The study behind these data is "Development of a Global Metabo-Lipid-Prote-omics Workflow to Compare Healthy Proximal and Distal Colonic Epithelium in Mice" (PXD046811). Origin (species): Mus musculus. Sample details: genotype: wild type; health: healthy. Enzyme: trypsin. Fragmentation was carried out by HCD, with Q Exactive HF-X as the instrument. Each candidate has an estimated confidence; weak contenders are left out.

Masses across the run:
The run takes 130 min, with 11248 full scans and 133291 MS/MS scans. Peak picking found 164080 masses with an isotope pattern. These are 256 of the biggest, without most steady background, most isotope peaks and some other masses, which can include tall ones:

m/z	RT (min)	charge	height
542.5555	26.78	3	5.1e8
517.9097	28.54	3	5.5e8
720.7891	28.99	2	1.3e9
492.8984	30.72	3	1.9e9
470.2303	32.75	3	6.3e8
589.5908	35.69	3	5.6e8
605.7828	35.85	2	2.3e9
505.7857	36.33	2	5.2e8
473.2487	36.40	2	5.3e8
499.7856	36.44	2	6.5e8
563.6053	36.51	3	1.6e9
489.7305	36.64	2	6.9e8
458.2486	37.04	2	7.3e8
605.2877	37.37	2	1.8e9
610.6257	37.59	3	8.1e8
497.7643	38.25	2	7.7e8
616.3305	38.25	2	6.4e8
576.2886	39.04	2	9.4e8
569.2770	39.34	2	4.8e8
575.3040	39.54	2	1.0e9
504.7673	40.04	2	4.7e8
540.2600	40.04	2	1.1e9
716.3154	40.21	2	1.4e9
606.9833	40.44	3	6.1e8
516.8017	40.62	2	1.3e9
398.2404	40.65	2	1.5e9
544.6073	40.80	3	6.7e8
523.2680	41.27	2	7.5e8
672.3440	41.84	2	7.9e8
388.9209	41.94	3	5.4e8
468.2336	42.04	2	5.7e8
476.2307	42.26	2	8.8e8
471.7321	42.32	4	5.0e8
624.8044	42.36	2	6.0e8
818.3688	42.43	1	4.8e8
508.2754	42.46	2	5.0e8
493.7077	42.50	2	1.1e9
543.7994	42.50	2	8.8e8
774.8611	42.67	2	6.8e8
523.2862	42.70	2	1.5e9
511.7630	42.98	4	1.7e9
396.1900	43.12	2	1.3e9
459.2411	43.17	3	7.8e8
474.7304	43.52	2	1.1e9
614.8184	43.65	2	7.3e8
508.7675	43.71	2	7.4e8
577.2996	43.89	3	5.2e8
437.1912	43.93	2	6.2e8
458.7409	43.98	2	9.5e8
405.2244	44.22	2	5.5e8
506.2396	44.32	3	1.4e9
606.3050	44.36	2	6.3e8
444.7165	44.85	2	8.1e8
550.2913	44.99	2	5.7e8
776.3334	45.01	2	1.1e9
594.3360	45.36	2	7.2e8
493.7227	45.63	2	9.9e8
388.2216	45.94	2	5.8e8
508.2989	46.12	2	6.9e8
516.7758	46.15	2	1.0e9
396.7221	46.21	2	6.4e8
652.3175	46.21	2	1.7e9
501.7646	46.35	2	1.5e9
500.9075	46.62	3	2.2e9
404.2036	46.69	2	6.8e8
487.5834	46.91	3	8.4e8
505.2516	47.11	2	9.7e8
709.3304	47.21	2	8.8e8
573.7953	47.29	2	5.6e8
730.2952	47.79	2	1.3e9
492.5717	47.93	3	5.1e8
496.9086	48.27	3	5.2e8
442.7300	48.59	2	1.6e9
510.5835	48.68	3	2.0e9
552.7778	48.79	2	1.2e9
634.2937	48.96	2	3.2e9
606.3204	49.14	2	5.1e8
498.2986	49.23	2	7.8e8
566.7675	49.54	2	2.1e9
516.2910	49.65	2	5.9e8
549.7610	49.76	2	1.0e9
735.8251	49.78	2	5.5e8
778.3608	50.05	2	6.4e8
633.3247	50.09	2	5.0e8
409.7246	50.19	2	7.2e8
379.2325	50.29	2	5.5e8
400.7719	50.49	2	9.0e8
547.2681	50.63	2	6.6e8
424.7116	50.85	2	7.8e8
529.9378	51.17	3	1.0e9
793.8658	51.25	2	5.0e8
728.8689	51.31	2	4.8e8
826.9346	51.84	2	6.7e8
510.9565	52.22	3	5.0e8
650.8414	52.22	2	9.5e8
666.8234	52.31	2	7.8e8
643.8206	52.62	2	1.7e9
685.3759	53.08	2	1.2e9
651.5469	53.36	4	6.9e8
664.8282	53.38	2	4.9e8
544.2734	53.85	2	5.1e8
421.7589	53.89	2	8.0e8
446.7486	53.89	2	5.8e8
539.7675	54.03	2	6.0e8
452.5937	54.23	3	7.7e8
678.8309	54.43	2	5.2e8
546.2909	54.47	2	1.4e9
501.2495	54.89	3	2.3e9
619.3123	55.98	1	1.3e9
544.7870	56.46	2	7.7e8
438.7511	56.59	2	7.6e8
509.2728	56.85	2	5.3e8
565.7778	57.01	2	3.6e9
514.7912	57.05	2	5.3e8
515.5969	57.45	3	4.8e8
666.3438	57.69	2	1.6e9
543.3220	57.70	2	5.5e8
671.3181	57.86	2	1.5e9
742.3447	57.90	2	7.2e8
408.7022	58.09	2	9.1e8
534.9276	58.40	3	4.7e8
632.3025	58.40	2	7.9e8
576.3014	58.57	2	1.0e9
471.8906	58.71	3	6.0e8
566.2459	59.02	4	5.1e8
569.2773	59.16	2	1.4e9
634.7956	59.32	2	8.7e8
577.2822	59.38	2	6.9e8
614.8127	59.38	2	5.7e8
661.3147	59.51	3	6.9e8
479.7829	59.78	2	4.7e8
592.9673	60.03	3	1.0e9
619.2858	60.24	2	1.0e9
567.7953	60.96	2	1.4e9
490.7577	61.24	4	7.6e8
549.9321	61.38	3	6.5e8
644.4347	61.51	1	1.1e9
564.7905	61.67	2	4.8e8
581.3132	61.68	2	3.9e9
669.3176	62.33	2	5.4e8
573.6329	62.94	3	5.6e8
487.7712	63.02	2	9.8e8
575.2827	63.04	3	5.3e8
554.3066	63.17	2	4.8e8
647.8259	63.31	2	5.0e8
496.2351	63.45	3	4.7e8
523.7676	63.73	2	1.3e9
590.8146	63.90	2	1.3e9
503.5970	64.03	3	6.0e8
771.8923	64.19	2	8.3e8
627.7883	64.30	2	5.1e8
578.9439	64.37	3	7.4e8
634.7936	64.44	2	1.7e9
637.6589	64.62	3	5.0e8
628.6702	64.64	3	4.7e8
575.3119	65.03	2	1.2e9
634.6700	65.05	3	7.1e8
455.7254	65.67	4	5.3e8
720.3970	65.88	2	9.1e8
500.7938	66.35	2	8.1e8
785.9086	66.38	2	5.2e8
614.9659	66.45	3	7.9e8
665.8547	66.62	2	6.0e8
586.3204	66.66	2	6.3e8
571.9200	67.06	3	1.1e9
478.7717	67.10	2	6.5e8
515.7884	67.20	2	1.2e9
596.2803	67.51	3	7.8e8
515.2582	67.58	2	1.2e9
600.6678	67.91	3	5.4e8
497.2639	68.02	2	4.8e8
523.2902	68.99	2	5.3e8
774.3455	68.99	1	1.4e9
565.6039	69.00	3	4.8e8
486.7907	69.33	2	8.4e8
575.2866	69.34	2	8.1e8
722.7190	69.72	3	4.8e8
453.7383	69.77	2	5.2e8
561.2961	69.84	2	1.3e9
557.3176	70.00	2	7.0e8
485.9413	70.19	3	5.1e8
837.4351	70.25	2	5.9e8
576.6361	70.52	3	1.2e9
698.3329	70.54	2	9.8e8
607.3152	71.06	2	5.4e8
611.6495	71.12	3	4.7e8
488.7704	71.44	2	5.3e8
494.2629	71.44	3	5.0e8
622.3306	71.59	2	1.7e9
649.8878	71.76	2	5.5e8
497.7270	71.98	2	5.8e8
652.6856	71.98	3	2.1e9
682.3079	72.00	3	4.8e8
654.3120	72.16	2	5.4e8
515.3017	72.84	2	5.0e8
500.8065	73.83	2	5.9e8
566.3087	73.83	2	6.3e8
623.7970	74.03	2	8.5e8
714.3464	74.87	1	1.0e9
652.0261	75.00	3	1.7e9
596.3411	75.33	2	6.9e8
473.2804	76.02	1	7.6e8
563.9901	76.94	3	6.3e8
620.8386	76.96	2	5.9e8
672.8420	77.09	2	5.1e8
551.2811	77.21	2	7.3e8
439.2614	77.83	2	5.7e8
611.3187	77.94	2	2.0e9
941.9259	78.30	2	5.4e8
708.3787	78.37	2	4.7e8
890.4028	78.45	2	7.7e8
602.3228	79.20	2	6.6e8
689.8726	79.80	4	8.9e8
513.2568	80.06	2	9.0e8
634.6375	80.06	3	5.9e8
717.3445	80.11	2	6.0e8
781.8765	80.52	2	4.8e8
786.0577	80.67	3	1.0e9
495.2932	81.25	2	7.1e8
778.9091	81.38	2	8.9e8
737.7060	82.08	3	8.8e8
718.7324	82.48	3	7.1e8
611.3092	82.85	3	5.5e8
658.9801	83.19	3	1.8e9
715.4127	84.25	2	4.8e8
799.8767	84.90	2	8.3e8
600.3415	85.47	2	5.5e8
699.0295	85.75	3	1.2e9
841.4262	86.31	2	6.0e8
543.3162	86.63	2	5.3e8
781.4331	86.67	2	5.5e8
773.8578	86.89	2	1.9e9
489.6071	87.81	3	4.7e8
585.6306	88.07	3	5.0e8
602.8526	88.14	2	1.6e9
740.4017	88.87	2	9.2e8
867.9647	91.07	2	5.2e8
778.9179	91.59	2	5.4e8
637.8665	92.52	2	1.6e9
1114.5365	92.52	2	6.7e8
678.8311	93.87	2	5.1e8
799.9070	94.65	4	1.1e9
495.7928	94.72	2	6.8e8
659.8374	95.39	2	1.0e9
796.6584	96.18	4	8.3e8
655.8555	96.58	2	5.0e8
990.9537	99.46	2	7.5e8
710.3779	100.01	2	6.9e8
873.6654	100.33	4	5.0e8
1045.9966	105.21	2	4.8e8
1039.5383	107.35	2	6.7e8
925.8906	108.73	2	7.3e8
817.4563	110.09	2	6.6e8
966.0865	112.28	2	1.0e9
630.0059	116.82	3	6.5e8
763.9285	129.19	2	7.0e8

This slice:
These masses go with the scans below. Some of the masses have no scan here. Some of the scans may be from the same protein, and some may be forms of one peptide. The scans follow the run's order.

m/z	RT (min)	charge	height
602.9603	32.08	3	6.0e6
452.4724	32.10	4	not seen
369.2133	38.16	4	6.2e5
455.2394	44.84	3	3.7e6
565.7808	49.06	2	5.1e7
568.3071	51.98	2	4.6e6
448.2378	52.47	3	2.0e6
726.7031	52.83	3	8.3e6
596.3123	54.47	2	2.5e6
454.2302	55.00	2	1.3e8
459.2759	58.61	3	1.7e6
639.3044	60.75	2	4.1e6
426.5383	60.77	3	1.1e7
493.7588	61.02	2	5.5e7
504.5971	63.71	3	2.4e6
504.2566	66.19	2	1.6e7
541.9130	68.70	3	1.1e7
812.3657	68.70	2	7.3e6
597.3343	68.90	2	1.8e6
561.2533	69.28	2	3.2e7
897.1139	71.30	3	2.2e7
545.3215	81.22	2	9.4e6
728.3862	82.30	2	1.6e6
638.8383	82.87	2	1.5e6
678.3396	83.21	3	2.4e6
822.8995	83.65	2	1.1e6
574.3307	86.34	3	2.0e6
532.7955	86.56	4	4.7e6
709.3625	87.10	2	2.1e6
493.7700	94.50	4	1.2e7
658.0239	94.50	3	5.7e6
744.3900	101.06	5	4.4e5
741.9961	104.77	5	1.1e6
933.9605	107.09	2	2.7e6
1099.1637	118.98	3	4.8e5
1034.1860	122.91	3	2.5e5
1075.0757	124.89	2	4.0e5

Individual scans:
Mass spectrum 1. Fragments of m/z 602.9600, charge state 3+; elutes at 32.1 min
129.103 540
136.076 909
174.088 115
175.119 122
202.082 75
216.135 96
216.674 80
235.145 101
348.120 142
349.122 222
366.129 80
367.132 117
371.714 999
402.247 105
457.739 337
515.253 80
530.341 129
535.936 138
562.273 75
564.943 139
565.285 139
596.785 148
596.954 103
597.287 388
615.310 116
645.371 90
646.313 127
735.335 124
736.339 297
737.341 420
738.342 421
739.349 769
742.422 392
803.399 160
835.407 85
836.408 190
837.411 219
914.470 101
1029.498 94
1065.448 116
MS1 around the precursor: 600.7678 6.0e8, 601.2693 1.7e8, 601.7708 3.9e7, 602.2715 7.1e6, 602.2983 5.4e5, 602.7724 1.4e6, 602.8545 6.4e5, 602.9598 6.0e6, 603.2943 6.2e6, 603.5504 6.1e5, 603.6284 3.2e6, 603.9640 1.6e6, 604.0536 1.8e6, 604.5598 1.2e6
Candidate: NSKGEVYDGDPDKVQR (secure)
What each peak is: 136.076 = imm. Y, 174.088 = a2+, 175.119 = y1+, 202.082 = b2+, 216.135 = internal SK, 371.714 = y6++, 402.247 = y3+, 457.739 = y8++, 515.253 = y9++, 530.341 = y4+, 535.936 = y14+++, 564.943 = y15+++, 596.785 = y10++, 596.954 = parent-H2O+++, 597.287 = parent-NH3+++, 615.310 = b6+, 645.371 = y5+, 646.313 = y11++, 739.349 = y13++, 742.422 = y6+, 803.399 = y14++, 914.470 = y8+, 1029.498 = y9+, 1065.448 = b10+

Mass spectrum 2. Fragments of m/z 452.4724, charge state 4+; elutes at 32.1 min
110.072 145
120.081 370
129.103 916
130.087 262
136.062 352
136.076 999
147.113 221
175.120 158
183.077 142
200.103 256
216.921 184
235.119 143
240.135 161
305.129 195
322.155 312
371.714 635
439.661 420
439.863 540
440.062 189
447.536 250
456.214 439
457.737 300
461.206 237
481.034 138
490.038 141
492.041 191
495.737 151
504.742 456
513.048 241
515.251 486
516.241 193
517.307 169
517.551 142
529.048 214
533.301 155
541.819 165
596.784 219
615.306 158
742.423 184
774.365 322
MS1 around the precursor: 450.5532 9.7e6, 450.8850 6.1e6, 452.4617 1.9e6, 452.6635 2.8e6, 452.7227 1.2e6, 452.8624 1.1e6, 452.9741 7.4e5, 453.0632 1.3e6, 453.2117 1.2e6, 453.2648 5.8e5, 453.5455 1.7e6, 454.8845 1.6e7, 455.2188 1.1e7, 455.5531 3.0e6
The same neutral mass as scan 1, in a different charge state and at about the same time. The peaks in common include that scan's b6+, y1+, y6+, y6++, y8++, y9++ and y10++.
Candidate: NSKGEVYDGDPDKVQR (probable)
What each peak is: 136.076 = imm. Y, 175.120 = y1+, 371.714 = y6++, 457.737 = y8++, 515.251 = y9++, 516.241 = b5+, 596.784 = y10++, 615.306 = b6+, 742.423 = y6+

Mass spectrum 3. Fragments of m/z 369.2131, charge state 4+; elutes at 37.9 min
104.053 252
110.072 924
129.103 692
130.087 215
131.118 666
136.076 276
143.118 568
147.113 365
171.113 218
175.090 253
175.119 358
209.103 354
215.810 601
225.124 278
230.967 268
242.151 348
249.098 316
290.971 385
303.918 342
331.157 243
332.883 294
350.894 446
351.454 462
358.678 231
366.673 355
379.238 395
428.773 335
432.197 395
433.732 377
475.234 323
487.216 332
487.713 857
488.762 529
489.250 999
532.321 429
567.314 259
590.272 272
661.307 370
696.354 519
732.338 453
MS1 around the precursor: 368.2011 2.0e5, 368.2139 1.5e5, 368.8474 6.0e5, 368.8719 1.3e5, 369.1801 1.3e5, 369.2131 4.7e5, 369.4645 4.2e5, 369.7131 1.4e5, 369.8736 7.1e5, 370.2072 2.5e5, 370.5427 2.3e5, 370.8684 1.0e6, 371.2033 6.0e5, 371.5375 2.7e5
Candidate: AHAGEHLLLGATKR (probable)
What each peak is: 110.072 = imm. H, 175.119 = y1+, 209.103 = b2+, 215.810 = y6+++, 351.454 = y13++++, 358.678 = b7++, 532.321 = y5+

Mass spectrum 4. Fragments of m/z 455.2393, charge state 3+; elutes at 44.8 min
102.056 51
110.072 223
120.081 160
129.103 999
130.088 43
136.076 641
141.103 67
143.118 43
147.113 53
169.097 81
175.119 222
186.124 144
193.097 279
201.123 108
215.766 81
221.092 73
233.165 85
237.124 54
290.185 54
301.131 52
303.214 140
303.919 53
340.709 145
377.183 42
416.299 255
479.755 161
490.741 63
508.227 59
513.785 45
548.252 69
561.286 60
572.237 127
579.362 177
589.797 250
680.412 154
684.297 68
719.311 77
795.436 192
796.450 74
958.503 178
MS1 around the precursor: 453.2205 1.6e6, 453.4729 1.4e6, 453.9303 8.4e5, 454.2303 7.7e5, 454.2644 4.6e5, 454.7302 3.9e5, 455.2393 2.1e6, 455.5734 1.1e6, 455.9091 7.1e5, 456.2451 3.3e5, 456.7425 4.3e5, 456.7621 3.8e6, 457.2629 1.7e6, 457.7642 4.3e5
Candidate: GKGYYDTYLKR (secure)
What each peak is: 136.076 = imm. Y, 169.097 = b2-NH3+, 175.119 = y1+, 186.124 = b2+, 193.097 = internal GY-CO, 221.092 = internal GY, 290.185 = y4++, 303.214 = y2+, 340.709 = y5++, 416.299 = y3+, 479.755 = y7++, 561.286 = y8++, 579.362 = y4+, 589.797 = y9++, 680.412 = y5+, 684.297 = b6+, 795.436 = y6+, 958.503 = y7+

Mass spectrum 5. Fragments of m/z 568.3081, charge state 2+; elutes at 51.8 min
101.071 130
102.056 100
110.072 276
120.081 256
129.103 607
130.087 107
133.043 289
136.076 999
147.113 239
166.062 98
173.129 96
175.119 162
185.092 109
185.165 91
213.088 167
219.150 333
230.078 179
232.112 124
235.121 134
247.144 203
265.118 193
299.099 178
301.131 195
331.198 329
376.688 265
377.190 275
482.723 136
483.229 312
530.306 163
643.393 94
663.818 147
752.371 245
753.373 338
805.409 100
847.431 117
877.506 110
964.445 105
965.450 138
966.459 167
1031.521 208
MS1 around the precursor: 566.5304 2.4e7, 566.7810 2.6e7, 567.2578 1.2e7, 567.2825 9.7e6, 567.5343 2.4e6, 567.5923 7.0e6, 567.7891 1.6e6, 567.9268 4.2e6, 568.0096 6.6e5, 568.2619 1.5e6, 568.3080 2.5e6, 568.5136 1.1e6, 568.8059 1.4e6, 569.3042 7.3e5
Candidate: KDIDSFVPSK (uncertain)
What each peak is: 120.081 = imm. F, 129.103 = y1-H2O+, 130.087 = y1-NH3+, 147.113 = y1+, 331.198 = y3+, 805.409 = b7+

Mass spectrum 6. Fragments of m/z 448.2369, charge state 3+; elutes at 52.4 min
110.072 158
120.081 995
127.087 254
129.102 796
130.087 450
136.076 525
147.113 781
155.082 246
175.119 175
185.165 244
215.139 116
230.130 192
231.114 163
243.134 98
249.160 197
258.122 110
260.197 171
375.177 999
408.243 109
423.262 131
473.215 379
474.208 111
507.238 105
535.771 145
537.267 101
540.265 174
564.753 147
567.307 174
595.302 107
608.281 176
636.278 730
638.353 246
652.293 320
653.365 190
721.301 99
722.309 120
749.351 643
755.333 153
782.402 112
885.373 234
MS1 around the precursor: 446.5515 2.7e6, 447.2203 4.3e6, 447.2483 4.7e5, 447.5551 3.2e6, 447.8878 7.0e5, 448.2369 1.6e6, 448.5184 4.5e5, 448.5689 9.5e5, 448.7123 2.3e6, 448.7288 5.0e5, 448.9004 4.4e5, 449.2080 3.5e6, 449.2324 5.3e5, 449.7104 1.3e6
Candidate: WASQ[+0.9840]YLKIM[+15.9949]GK as its M+1 isotope (uncertain); TVRFYDNWIK as its M+1 isotope (outside chance); WASQYLKIM[+15.9949]GK as its M+2 isotope (outside chance)
What each peak is under the best match: 129.102 = y1-H2O+, 130.087 = y1-NH3+, 136.076 = imm. Y, 147.113 = y1+, 230.130 = a2+, 258.122 = b2+

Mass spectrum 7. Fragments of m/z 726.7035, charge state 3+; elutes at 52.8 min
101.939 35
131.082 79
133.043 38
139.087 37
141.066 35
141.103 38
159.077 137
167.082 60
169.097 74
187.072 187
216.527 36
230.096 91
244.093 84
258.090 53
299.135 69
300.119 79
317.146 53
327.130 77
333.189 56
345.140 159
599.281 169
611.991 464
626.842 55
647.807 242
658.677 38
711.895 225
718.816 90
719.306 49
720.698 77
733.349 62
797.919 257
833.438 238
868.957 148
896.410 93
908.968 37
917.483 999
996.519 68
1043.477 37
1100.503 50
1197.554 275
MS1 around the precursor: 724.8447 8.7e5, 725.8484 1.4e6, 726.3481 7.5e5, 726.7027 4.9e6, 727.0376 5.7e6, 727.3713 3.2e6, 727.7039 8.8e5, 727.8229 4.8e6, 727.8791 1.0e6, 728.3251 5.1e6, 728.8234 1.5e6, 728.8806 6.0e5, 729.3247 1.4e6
Candidate: GEGTPAAGDGLGRPLGPTPSQSR (probable)
What each peak is: 141.103 = internal PA-CO, 159.077 = a2+, 169.097 = internal PA, 187.072 = b2+, 244.093 = b3+, 317.146 = a4+, 327.130 = b4-H2O+, 345.140 = b4+, 626.842 = y12++, 711.895 = y14++, 720.698 = parent-H2O+++, 797.919 = y16++, 833.438 = y17++, 868.957 = y18++, 908.968 = y19-NH3++, 917.483 = y19++, 996.519 = y21++

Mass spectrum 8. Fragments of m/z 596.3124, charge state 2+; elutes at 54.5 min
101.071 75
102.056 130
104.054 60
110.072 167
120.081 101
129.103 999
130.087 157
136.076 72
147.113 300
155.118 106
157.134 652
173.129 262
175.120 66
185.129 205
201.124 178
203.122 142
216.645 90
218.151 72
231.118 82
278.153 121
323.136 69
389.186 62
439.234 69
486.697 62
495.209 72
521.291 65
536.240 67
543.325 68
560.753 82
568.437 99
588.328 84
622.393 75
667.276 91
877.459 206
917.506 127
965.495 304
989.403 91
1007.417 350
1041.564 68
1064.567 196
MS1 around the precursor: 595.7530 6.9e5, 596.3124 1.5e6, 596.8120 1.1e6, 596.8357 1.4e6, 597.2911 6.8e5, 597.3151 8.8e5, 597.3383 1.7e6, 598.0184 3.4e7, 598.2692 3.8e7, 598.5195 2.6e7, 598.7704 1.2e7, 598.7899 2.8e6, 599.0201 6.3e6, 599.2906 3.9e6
Candidate: SLNPSFYHVK (probable)
What each peak is: 110.072 = imm. H, 120.081 = imm. F, 129.103 = y1-H2O+, 130.087 = y1-NH3+, 136.076 = imm. Y, 147.113 = y1+, 173.129 = a2+, 201.124 = b2+, 439.234 = y7++, 877.459 = y7+

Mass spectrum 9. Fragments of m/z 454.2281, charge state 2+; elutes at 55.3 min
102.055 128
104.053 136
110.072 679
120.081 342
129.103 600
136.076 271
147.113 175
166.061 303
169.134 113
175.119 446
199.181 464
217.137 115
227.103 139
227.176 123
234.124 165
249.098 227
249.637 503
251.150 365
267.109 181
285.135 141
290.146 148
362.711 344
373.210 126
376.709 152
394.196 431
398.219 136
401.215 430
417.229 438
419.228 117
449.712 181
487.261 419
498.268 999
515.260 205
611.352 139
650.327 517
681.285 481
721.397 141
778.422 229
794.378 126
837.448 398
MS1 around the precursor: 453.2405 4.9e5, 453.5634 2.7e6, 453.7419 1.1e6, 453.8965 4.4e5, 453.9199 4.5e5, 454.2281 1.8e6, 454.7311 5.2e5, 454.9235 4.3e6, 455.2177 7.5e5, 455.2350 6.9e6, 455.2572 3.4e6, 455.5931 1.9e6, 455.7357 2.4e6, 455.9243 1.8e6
Candidate: IIFEDDR (favoured); LLQC[+57.0215]MSR (outside chance)
The fragments do not clearly separate these candidates.
What each peak is under the best match: 102.055 = imm. E, 120.081 = imm. F, 175.119 = y1+, 199.181 = a2+, 227.176 = b2+, 290.146 = y2+, 681.285 = y5+
Probably co-isolated: IHFKPELPPER (3+), giving 251.150 = b2+, 398.219 = b3+, 401.215 = y3+, 498.268 = y4+, 611.352 = y5+, 837.448 = y7+

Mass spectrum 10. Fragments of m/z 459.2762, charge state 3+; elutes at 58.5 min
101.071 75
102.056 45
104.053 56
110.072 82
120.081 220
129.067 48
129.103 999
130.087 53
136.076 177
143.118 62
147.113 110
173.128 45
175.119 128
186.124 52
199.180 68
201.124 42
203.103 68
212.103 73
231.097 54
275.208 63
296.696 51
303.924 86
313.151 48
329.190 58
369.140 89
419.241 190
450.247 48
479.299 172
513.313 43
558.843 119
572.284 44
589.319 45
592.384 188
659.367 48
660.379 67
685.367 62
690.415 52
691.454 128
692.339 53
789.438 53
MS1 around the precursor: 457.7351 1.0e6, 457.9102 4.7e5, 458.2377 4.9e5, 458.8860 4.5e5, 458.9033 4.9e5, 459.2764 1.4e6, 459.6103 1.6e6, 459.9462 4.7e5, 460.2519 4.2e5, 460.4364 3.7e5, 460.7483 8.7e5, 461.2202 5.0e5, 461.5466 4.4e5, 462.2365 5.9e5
Candidate: MKPNTLVLGFKK (secure)
What each peak is: 104.053 = imm. M, 120.081 = imm. F, 129.103 = y1-H2O+, 130.087 = y1-NH3+, 147.113 = y1+, 275.208 = y2+, 296.696 = y5++, 313.151 = internal PNT, 479.299 = y4+, 558.843 = y10++, 572.284 = b5+, 592.384 = y5+, 685.367 = b6+, 691.454 = y6+

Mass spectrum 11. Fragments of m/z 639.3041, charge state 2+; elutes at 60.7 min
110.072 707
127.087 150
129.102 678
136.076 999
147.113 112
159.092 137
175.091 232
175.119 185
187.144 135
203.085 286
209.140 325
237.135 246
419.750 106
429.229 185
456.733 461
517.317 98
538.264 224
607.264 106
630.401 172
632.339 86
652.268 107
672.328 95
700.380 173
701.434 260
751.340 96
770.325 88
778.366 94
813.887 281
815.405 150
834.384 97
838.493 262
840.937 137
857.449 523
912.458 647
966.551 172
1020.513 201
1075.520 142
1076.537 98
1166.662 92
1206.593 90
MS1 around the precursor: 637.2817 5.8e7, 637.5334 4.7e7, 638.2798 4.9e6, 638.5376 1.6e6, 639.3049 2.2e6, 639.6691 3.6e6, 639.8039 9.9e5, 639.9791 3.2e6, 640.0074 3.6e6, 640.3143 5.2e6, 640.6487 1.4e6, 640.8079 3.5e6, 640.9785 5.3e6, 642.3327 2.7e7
Candidate: AMYPDYFSKR (secure)
What each peak is: 136.076 = imm. Y, 175.091 = a2+, 175.119 = y1+, 203.085 = b2+, 456.733 = y7++, 538.264 = y8++, 700.380 = y5+, 815.405 = y6+, 912.458 = y7+, 1075.520 = y8+
Probably co-isolated: YKAPDHWYPQDLQTR (3+), giving 632.339 = y5+, 857.449 = y7+, 1020.513 = y8+, 1206.593 = y9+

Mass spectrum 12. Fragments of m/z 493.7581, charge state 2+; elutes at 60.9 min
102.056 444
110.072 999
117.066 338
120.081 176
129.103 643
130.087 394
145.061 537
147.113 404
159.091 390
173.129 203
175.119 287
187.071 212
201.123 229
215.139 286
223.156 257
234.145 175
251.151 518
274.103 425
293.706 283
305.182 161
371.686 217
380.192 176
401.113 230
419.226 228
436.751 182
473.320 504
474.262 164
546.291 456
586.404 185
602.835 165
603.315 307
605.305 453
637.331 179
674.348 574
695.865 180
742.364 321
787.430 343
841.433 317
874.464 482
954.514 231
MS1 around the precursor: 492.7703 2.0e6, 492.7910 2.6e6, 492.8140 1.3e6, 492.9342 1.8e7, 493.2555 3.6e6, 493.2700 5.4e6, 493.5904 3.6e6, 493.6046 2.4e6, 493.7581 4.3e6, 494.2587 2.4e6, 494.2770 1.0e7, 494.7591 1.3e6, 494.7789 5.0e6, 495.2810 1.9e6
Candidate: C[+39.9949]AADLGLKR (outside chance)
What each peak is: 175.119 = y1+, 293.706 = y5++, 401.113 = b4+, 473.320 = y4+, 586.404 = y5+

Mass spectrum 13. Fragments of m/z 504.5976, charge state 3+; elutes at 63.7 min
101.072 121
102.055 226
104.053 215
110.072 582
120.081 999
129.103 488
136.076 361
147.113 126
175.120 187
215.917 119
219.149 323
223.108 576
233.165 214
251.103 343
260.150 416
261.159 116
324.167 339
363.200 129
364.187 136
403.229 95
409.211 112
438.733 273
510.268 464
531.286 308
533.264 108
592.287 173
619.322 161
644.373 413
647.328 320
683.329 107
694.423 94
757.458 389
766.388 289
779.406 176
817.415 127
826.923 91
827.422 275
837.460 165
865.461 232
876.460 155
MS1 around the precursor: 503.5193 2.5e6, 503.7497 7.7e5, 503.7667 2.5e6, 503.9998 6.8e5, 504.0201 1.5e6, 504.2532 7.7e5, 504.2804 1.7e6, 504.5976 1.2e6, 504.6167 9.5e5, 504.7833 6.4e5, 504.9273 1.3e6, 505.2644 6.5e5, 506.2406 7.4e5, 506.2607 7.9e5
Candidate: IRDYAFVHFTSR (secure)
What each peak is: 110.072 = imm. H, 120.081 = imm. F, 136.076 = imm. Y, 175.120 = y1+, 324.167 = y5++, 363.200 = y3+, 510.268 = y4+, 619.322 = b5+, 647.328 = y5+, 766.388 = b6+, 837.460 = a7+, 865.461 = b7+

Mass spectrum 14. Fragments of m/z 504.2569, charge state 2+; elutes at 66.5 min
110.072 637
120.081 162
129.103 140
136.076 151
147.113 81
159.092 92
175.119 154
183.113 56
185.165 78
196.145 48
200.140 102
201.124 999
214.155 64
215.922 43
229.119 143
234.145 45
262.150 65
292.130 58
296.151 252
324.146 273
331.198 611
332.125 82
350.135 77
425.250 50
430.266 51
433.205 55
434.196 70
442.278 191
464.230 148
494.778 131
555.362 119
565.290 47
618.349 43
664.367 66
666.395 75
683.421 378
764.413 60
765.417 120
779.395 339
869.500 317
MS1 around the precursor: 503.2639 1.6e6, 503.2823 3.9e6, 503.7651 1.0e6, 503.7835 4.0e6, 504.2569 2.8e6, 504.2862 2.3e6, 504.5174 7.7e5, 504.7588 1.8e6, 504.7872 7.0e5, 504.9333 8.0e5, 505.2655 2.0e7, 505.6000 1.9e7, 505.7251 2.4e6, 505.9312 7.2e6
Candidate: DIDSFVPSK (secure)
What each peak is: 120.081 = imm. F, 129.103 = y1-H2O+, 147.113 = y1+, 201.124 = a2+, 229.119 = b2+, 234.145 = y2+, 331.198 = y3+, 332.125 = internal DSF-H2O, 350.135 = internal DSF, 430.266 = y4+, 664.367 = y6+, 779.395 = y7+

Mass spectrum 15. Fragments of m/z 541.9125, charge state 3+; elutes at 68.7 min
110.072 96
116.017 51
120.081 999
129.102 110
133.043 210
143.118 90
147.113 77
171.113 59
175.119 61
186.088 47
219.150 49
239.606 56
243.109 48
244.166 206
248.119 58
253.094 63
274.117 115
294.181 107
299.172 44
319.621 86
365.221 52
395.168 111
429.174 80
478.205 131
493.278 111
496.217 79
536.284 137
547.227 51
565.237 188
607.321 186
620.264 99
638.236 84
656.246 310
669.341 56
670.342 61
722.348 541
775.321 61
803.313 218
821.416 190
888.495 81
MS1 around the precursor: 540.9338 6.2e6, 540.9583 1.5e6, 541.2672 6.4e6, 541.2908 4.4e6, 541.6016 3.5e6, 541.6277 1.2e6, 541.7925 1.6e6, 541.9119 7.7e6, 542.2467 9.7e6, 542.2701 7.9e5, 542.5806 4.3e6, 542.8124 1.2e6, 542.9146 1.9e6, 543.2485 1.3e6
Candidate: HDAATC[+57.0215]FVDAGNAFK (secure)
What each peak is: 110.072 = imm. H, 120.081 = imm. F, 129.102 = y1-H2O+, 133.043 = imm. C(cam), 147.113 = y1+, 186.088 = internal NA, 239.606 = b5-H2O++, 243.109 = internal AGN, 253.094 = b2+, 294.181 = y2+, 319.621 = b6-H2O++, 365.221 = y3+, 395.168 = b4+, 478.205 = b5-H2O+, 496.217 = b5+, 536.284 = y5+, 607.321 = y6+, 638.236 = b6-H2O+, 656.246 = b6+, 722.348 = y7+, 775.321 = a7+, 803.313 = b7+, 821.416 = y8+

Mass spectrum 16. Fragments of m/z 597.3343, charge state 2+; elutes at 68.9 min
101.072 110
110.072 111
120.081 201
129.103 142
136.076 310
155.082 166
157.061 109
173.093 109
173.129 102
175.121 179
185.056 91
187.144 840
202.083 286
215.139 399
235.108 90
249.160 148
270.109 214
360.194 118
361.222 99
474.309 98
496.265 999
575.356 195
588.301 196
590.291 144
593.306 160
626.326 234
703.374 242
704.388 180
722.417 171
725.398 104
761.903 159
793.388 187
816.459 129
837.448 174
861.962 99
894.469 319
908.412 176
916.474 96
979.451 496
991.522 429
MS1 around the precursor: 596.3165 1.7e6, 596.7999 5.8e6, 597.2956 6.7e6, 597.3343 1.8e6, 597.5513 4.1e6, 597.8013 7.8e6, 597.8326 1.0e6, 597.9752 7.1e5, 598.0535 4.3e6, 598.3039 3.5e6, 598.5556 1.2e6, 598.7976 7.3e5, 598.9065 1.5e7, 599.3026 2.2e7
Candidate: LTYLLETQGR (probable)
What each peak is: 101.072 = imm. Q, 136.076 = imm. Y, 175.121 = y1+, 187.144 = a2+, 215.139 = b2+, 590.291 = y5+, 703.374 = y6+, 816.459 = y7+
Probably co-isolated: SNPGDFTLSVR (2+), giving 202.083 = b2+, 361.222 = y3+, 575.356 = y5+, 722.417 = y6+, 837.448 = y7+, 894.469 = y8+, 991.522 = y9+

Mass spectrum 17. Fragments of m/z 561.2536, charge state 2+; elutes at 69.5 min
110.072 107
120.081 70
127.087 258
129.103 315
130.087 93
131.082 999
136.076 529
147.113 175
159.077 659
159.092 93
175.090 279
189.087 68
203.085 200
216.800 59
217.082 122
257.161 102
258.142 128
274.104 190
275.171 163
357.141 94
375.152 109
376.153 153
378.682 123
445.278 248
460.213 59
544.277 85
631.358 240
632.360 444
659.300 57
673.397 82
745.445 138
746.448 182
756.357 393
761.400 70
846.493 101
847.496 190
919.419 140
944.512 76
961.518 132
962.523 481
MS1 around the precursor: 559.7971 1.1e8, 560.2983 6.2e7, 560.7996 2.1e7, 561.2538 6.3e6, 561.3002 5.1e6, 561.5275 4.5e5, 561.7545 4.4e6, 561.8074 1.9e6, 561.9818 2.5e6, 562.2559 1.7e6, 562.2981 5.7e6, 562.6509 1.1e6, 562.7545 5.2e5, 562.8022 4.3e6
Against scan 11, this peptide measures about 156.10 Da lighter. Recurring here: scan 11's b2+. Shifted by that mass, divided by the ion's charge: that scan's y5+ to 544.277 (y4+ here), y6+ to 659.300 (y5+ here), y7+ to 756.357 (y6+ here), y7++ to 378.682 (y6++ here), y8+ to 919.419 (y7+ here).
Candidate: AMYPDYFSK (secure)
What each peak is: 120.081 = imm. F, 129.103 = y1-H2O+, 130.087 = y1-NH3+, 136.076 = imm. Y, 147.113 = y1+, 175.090 = a2+, 203.085 = b2+, 376.153 = internal YPD, 378.682 = y6++, 460.213 = y7++, 544.277 = y4+, 659.300 = y5+, 756.357 = y6+, 919.419 = y7+
Probably co-isolated: SADTLWGIQK (2+), giving 159.077 = b2+, 274.104 = b3+, 275.171 = y2+, 375.152 = b4+, 445.278 = y4+, 631.358 = y5+

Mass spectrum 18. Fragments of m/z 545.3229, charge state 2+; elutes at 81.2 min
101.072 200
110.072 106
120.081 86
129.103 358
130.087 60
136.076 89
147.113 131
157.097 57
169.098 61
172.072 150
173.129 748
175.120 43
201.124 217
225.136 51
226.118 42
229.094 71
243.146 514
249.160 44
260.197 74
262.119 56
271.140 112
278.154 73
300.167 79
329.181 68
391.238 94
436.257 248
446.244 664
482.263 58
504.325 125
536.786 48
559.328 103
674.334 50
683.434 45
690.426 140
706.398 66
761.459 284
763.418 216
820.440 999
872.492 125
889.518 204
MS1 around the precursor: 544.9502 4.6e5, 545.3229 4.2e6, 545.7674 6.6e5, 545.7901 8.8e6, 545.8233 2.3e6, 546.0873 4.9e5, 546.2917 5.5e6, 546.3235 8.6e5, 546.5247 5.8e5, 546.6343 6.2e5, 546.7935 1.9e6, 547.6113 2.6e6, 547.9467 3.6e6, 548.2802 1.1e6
Candidate: SLQASVLMIK (secure)
What each peak is: 101.072 = imm. Q, 129.103 = y1-H2O+, 130.087 = y1-NH3+, 147.113 = y1+, 173.129 = a2+, 201.124 = b2+, 260.197 = y2+, 329.181 = b3+, 391.238 = y3+, 436.257 = y8-H2O++, 504.325 = y4+, 690.426 = y6+, 761.459 = y7+, 872.492 = y8-NH3+, 889.518 = y8+

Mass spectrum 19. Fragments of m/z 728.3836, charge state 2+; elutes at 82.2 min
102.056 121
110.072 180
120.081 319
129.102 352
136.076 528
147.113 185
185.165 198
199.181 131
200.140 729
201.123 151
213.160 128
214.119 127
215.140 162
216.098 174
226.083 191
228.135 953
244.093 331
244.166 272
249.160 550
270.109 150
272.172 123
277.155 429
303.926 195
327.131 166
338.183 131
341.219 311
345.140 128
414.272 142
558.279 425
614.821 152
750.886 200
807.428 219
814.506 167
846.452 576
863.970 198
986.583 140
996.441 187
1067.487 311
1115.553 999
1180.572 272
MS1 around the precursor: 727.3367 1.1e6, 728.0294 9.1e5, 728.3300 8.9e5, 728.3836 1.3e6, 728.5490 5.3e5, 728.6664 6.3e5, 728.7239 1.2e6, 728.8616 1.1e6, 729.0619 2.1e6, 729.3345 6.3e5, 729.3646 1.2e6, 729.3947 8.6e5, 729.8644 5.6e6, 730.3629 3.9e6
Candidate: NILPGDPVTLTC[+57.0215]R (probable)
What each peak is: 200.140 = a2+, 228.135 = b2+, 270.109 = internal PGD, 341.219 = b3+, 558.279 = y10++, 614.821 = y11++, 846.452 = y7+, 1115.553 = y10+

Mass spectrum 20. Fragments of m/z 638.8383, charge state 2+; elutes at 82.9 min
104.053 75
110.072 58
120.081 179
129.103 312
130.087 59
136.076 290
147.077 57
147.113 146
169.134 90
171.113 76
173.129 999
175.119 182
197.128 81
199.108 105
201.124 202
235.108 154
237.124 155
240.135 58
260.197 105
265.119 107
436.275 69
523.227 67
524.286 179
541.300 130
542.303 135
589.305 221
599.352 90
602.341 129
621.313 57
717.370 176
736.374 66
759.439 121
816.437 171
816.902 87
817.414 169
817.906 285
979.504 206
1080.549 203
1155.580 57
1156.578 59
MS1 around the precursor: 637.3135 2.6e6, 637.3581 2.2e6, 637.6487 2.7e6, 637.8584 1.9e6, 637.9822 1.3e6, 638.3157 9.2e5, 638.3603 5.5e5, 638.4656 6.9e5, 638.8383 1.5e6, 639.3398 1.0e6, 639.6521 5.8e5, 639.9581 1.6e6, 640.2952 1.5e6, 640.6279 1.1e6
Candidate: VPTYVDWIQR (secure)
What each peak is: 136.076 = imm. Y, 169.134 = a2+, 175.119 = y1+, 197.128 = b2+, 542.303 = b5-H2O+, 589.305 = y9++, 602.341 = y4+, 717.370 = y5+, 816.437 = y6+, 979.504 = y7+, 1080.549 = y8+

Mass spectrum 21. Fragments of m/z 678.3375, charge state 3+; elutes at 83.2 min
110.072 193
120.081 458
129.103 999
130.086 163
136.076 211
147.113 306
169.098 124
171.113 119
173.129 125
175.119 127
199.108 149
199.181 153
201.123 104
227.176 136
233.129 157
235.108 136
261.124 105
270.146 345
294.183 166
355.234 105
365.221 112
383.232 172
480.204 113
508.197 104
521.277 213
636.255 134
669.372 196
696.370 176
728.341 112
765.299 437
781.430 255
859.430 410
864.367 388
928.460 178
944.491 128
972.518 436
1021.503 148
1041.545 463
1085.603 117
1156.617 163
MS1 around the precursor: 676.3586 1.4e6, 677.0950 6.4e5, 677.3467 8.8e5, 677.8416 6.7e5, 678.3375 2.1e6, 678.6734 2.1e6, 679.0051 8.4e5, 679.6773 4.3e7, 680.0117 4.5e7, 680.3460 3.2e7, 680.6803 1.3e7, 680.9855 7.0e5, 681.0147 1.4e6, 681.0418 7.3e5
Candidate: C[+57.0215]VQ[-17.0265]HQEVKPYTMALAFK (uncertain); C[+57.0215]VQHQ[-17.0265]EVKPYTMALAFK (outside chance)
The fragments leave the site open.
What each peak is under the best match: 110.072 = imm. H, 120.081 = imm. F, 129.103 = y1-H2O+, 130.086 = y1-NH3+, 136.076 = imm. Y, 147.113 = y1+, 233.129 = internal PY-CO, 261.124 = internal PY, 294.183 = y2+, 365.221 = y3+, 480.204 = a4+, 508.197 = b4+, 521.277 = y9++, 636.255 = b5+, 765.299 = b6+, 781.430 = y7+, 864.367 = b7+, 944.491 = y8+, 1041.545 = y9+

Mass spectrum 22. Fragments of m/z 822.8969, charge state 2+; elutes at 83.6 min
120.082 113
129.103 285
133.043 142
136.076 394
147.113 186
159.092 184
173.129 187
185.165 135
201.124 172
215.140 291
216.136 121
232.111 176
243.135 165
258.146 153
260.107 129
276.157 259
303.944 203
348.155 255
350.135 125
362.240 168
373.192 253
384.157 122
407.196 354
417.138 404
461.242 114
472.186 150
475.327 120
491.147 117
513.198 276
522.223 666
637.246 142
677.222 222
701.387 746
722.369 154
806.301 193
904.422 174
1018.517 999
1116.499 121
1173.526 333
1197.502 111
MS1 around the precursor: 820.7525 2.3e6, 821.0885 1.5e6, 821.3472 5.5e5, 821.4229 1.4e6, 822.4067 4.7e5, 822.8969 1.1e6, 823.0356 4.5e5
Candidate: LVC[+57.0215]VGPDC[+57.0215]SLFYSK (probable)
What each peak is: 120.082 = imm. F, 129.103 = y1-H2O+, 133.043 = imm. C(cam), 136.076 = imm. Y, 147.113 = y1+, 185.165 = a2+, 216.136 = y2-H2O+, 373.192 = b3+, 904.422 = y7+, 1116.499 = y9+, 1173.526 = y10+

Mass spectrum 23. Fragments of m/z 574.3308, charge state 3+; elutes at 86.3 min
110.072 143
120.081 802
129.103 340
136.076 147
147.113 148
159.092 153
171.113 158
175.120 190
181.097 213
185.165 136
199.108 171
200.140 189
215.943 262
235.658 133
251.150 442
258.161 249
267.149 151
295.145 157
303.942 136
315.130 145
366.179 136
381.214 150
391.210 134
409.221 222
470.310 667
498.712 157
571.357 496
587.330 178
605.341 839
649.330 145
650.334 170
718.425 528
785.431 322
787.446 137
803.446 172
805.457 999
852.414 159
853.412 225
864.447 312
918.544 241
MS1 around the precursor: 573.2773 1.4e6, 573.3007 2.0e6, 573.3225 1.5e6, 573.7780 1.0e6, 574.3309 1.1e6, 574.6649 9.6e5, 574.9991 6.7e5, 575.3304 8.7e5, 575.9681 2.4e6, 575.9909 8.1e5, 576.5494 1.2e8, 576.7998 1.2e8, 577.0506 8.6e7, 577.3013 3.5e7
Candidate: LHSAPVPTLSFTPVVR (secure)
What each peak is: 110.072 = imm. H, 120.081 = imm. F, 171.113 = internal PT-CO, 175.120 = y1+, 181.097 = internal PT-H2O, 199.108 = internal PT, 235.658 = y4++, 251.150 = b2+, 391.210 = b4-H2O+, 409.221 = b4+, 470.310 = y4+, 571.357 = y5+, 587.330 = b6-H2O+, 605.341 = b6+, 718.425 = y6+, 785.431 = b8-H2O+, 787.446 = y7-H2O+, 803.446 = b8+, 805.457 = y7+, 918.544 = y8+

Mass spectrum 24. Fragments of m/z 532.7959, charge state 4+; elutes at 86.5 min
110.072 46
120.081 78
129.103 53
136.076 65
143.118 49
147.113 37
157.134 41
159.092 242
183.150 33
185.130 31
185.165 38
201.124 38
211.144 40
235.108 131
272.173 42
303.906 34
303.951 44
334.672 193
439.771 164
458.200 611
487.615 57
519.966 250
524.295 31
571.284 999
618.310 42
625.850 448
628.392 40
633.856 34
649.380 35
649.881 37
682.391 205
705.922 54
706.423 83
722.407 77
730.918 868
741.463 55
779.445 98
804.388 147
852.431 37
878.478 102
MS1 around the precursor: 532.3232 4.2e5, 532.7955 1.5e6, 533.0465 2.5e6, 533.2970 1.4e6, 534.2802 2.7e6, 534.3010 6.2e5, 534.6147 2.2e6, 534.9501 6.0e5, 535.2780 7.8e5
Candidate: REGDLPPLWWHIVTRPR (secure)
What each peak is: 110.072 = imm. H, 159.092 = imm. W, 183.150 = internal LP-CO, 201.124 = internal VT, 211.144 = internal LP, 272.173 = y2+, 334.672 = b6++, 439.771 = y7++, 458.200 = b4+, 487.615 = y11+++, 519.966 = y12+++, 524.295 = y8-NH3++, 571.284 = b5+, 625.850 = y9++, 628.392 = y5+, 682.391 = y10++, 722.407 = y11-NH3++, 730.918 = y11++, 779.445 = y12++, 878.478 = b8+

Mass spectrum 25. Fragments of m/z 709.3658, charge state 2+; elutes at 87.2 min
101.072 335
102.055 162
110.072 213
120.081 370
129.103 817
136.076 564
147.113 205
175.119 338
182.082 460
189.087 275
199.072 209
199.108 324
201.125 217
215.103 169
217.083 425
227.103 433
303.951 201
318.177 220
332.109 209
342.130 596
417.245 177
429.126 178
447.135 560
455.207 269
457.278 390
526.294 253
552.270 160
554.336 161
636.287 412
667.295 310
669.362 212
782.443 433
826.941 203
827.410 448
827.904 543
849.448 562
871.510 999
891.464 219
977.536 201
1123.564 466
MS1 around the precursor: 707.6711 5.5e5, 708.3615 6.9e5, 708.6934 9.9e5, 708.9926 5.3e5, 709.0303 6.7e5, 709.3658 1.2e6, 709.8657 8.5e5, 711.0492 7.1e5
Candidate: SKGLAPDLPEDLY (secure)
What each peak is: 102.055 = imm. E, 136.076 = imm. Y, 182.082 = y1+, 199.108 = b2-NH3+, 342.130 = internal PED, 457.278 = b5+, 552.270 = internal PDLPE, 554.336 = b6+, 636.287 = y5+, 667.295 = internal PDLPED, 669.362 = b7+, 782.443 = b8+, 1123.564 = b11+

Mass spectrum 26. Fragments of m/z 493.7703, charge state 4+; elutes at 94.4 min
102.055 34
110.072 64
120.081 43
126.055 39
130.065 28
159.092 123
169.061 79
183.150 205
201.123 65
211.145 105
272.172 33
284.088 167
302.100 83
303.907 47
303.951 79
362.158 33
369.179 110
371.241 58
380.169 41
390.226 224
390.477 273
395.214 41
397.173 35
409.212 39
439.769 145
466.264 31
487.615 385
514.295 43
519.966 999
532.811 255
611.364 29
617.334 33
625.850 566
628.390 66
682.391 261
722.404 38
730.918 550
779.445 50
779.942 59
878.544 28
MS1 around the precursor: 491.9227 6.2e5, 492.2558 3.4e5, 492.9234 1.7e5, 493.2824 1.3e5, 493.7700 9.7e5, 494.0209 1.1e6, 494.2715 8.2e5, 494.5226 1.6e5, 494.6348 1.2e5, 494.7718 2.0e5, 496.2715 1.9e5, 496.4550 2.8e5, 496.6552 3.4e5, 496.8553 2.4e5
Compared with scan 24, this peptide measures about 156.10 Da lighter. Shared peaks include that scan's y5+, y7++, y9++, y10++, y11++, y11+++, y12++ and y12+++. Moved by the same mass: scan 24's b4+ to 302.100 (b3+ here).
Candidate: EGDLPPLWWHIVTRPR (secure)
What each peak is: 102.055 = a1+, 110.072 = imm. H, 159.092 = imm. W, 169.061 = b2-H2O+, 183.150 = internal LP-CO, 201.123 = internal VT, 211.145 = internal LP, 272.172 = y2+, 284.088 = b3-H2O+, 302.100 = b3+, 371.241 = y6++, 397.173 = b4-H2O+, 439.769 = y7++, 487.615 = y11+++, 519.966 = y12+++, 532.811 = y8++, 611.364 = y5-NH3+, 617.334 = y9-NH3++, 625.850 = y9++, 628.390 = y5+, 682.391 = y10++, 722.404 = y11-NH3++, 730.918 = y11++, 779.445 = y12++, 779.942 = y12++ isotope

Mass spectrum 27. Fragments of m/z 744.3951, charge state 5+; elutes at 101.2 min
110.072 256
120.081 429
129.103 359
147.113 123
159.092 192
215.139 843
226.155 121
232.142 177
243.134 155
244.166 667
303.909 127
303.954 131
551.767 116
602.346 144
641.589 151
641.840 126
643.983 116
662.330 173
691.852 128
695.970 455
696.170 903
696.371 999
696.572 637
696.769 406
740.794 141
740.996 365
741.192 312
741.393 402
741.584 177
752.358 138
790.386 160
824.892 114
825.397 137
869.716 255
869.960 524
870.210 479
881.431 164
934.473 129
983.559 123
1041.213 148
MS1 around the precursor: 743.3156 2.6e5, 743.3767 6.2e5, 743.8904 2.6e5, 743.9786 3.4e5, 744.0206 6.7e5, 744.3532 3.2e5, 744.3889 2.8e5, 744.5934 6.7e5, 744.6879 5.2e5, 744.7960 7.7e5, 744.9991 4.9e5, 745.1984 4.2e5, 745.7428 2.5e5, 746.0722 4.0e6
Candidate: EIPAKIIFEDDRC[+57.0215]LAFHDISPQAPTHFLVIPK (uncertain)
What each peak is: 110.072 = imm. H, 120.081 = imm. F, 129.103 = y1-H2O+, 147.113 = y1+, 215.139 = a2+, 226.155 = y2-H2O+, 243.134 = b2+, 244.166 = y2+, 695.970 = y30^5, 696.170 = y30^5 isotope, 696.371 = y30^5 2nd isotope, 696.572 = y30^5 3rd isotope, 740.794 = parent-H2O^5, 740.996 = parent-NH3^5, 741.192 = parent-NH3^5 isotope, 741.393 = parent-NH3^5 2nd isotope

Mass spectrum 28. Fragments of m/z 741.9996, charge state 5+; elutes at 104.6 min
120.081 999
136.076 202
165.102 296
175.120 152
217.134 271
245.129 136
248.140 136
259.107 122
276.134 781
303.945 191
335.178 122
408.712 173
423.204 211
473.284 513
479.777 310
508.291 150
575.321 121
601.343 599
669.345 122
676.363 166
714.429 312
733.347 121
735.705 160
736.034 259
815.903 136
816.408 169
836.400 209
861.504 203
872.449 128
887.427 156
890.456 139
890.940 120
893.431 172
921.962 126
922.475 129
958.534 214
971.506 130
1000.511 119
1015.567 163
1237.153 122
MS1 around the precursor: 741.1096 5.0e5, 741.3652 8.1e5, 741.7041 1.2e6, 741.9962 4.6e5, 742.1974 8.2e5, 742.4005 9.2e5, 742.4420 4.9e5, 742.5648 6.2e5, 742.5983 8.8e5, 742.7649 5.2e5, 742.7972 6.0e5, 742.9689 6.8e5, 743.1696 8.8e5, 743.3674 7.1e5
Candidate: FQFVEVPGNHYIHMNKPQVVAGVVGPFLQGLQR (probable)
What each peak is: 120.081 = imm. F, 136.076 = imm. Y, 175.120 = y1+, 217.134 = internal PF-CO, 245.129 = internal PF, 248.140 = a2+, 259.107 = b2-NH3+, 276.134 = b2+, 423.204 = b3+, 473.284 = y4+, 479.777 = y8++, 508.291 = y9++, 601.343 = y5+, 714.429 = y6+, 733.347 = b6-NH3+, 861.504 = y7+, 887.427 = b8-NH3+, 958.534 = y8+, 1015.567 = y9+

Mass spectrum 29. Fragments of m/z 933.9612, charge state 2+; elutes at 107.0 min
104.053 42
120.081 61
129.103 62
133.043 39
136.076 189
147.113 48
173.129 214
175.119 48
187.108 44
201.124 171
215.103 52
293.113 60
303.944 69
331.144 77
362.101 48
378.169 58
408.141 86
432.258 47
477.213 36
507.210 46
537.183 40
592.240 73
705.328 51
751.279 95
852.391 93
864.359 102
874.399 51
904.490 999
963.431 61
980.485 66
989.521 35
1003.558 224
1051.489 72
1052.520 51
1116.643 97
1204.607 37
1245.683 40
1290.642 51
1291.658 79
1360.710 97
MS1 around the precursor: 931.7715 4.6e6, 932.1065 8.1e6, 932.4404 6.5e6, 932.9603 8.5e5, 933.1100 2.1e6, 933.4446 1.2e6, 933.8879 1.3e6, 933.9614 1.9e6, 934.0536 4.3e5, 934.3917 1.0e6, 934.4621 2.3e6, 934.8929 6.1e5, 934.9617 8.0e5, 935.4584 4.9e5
Candidate: DVYEDELVPVFETVGR (secure)
What each peak is: 120.081 = imm. F, 136.076 = imm. Y, 173.129 = internal TV-CO, 175.119 = y1+, 187.108 = a2+, 201.124 = internal TV, 215.103 = b2+, 293.113 = internal YE, 378.169 = b3+, 408.141 = internal YED, 432.258 = y4+, 507.210 = b4+, 537.183 = internal YEDE, 751.279 = b6+, 864.359 = b7+, 904.490 = y8+, 963.431 = b8+, 1003.558 = y9+, 1116.643 = y10+, 1245.683 = y11+, 1360.710 = y12+

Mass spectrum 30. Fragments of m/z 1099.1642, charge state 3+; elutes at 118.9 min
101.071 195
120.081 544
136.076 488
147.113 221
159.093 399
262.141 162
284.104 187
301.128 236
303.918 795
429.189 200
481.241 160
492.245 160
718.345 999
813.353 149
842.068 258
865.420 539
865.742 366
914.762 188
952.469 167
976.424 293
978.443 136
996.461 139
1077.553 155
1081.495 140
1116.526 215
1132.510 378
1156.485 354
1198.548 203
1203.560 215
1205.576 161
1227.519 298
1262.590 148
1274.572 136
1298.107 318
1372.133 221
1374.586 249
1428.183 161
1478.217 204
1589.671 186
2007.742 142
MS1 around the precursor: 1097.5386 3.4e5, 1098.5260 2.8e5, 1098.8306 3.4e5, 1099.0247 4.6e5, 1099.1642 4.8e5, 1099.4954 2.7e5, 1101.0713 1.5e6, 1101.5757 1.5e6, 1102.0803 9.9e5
Candidate: WNQFTLLGHSFGGC[+57.0215]VGGTFAC[+57.0215]MFPEMVDK as its M+2 isotope (probable)
What each peak is: 101.071 = imm. Q, 120.081 = imm. F, 147.113 = y1+, 159.093 = imm. W, 262.141 = y2+, 284.104 = b2-NH3+, 301.128 = b2+, 429.189 = b3+, 492.245 = y4+, 718.345 = y6+, 865.420 = y7+, 978.443 = y8-H2O+, 996.461 = y8+, 1156.485 = y9+, 1227.519 = y10+, 1374.586 = y11+, 1589.671 = y14+

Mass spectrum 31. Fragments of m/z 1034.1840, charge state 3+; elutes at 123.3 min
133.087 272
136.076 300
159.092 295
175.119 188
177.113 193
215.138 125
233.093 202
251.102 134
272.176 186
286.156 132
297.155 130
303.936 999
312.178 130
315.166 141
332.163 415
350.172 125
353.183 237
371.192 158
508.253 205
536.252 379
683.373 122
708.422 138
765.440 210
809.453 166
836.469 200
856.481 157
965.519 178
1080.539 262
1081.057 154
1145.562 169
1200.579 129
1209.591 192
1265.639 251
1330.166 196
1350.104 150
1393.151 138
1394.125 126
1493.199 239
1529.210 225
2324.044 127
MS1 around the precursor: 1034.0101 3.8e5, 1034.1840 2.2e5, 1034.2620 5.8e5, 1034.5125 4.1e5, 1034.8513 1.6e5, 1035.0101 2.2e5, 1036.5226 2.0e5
Candidate: not identified

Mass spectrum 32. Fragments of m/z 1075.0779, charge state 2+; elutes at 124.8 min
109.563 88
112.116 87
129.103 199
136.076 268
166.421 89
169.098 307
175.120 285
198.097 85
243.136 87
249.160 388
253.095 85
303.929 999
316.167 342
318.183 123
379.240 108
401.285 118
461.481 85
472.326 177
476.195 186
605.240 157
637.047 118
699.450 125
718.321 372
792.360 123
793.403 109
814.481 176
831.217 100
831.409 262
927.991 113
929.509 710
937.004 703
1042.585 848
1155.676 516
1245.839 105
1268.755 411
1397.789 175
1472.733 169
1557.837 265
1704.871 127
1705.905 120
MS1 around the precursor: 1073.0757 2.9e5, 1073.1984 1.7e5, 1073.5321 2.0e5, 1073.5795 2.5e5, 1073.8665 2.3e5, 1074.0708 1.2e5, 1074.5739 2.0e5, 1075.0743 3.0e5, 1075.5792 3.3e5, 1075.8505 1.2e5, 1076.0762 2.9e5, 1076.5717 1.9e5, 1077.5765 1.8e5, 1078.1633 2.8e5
Candidate: YIPAFC[+57.0215]ELLLDDQVALLR (secure)
What each peak is: 136.076 = imm. Y, 169.098 = internal PA, 175.120 = y1+, 243.136 = internal EL, 249.160 = a2+, 316.167 = internal PAF, 401.285 = y3+, 472.326 = y4+, 476.195 = internal PAFC[+57.0215], 605.240 = internal PAFC[+57.0215]E, 699.450 = y6+, 718.321 = internal PAFC[+57.0215]EL, 814.481 = y7+, 927.991 = y16-H2O++, 929.509 = y8+, 937.004 = y16++, 1042.585 = y9+, 1155.676 = y10+, 1268.755 = y11+, 1397.789 = y12+, 1557.837 = y13+, 1704.871 = y14+

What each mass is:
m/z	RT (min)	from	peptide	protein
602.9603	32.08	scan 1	NSKGEVYDGDPDKVQR	Timm44
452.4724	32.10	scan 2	NSKGEVYDGDPDKVQR	Timm44
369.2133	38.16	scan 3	AHAGEHLLLGATKR	Hnf4a (or a close relative)
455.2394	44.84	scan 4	GKGYYDTYLKR	Mthfs
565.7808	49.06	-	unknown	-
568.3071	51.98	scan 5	KDIDSFVPSK (uncertain)	Dlat, if the peptide is right
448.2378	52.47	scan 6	WASQ[+0.9840]YLKIM[+15.9949]GK as its M+1 isotope (only a guess)	Erp29, if the peptide is right
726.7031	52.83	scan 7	GEGTPAAGDGLGRPLGPTPSQSR	Slc12a2
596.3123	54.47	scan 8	SLNPSFYHVK	Prss30
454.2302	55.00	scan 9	IIFEDDR (uncertain)	Hint1, if the peptide is right
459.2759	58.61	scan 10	MKPNTLVLGFKK	Slc12a2
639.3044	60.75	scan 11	AMYPDYFSKR	Ndufb9
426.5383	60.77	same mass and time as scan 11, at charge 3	AMYPDYFSKR	Ndufb9
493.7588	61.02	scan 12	C[+39.9949]AADLGLKR (only a guess)	Hint1, if the peptide is right
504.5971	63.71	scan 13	IRDYAFVHFTSR	Rbm47
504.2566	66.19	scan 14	DIDSFVPSK	Dlat
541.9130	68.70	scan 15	HDAATC[+57.0215]FVDAGNAFK	Napa
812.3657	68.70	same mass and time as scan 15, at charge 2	HDAATC[+57.0215]FVDAGNAFK	Napa
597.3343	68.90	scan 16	LTYLLETQGR	Siglec1
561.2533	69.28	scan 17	AMYPDYFSK	Ndufb9
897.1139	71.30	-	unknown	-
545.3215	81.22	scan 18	SLQASVLMIK	Serhl
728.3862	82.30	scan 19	NILPGDPVTLTC[+57.0215]R	Siglec1
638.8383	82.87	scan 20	VPTYVDWIQR	Prss30
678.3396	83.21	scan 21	C[+57.0215]VQ[-17.0265]HQEVKPYTMALAFK (uncertain)	Mthfs, if the peptide is right
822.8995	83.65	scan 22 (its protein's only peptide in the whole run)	LVC[+57.0215]VGPDC[+57.0215]SLFYSK	Cdpf1 (rests on one peptide)
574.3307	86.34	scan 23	LHSAPVPTLSFTPVVR	Siglec1
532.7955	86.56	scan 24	REGDLPPLWWHIVTRPR	Ndufb9
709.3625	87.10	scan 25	SKGLAPDLPEDLY	Rps13
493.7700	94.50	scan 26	EGDLPPLWWHIVTRPR	Ndufb9
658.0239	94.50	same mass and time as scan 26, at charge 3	EGDLPPLWWHIVTRPR	Ndufb9
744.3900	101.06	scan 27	EIPAKIIFEDDRC[+57.0215]LAFHDISPQAPTHFLVIPK (uncertain)	Hint1, if the peptide is right
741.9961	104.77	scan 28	FQFVEVPGNHYIHMNKPQVVAGVVGPFLQGLQR	Serhl
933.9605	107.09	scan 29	DVYEDELVPVFETVGR	Rbm47
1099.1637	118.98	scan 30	WNQFTLLGHSFGGC[+57.0215]VGGTFAC[+57.0215]MFPEMVDK as its M+2 isotope	Serhl
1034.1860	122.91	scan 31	unknown	-
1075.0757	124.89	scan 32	YIPAFC[+57.0215]ELLLDDQVALLR	Hnf4a

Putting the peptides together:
- Scans 3 and 32: 2 peptides of Hepatocyte nuclear factor 4-alpha (Hnf4a, P49698). These scans cover residues 204-235 of its 474 residues. 1 of the peptides could also come from a close relative.
- Scans 7 and 10: 2 peptides of Solute carrier family 12 member 2 (Slc12a2, P55012). These scans cover residues 55-77 and 872-883 of its 1205 residues.
- Scans 8 and 20: 2 peptides of Serine protease 30 (Prss30, Q9QYZ9). These scans cover residues 83-92 and 265-274 of its 310 residues.
- Scans 11, 17, 24 and 26: 4 peptides of NADH dehydrogenase [ubiquinone] 1 beta subcomplex subunit 9 (Ndufb9, Q9CQJ8). These scans cover residues 113-122 and 159-175 of its 179 residues.
- Scans 13 and 29: 2 peptides of RNA-binding protein 47 (Rbm47, Q91WT8). These scans cover residues 81-96 and 280-291 of its 590 residues.
- Scans 16, 19 and 23: 3 peptides of Sialoadhesin (Siglec1, Q62230). These scans cover residues 252-264, 1173-1182 and 1486-1501 of its 1695 residues.
- Scans 18, 28 and 30: 3 peptides of Serine hydrolase-like protein (Serhl, Q9EPB5). These scans cover residues 93-121, 230-239 and 273-305 of its 311 residues.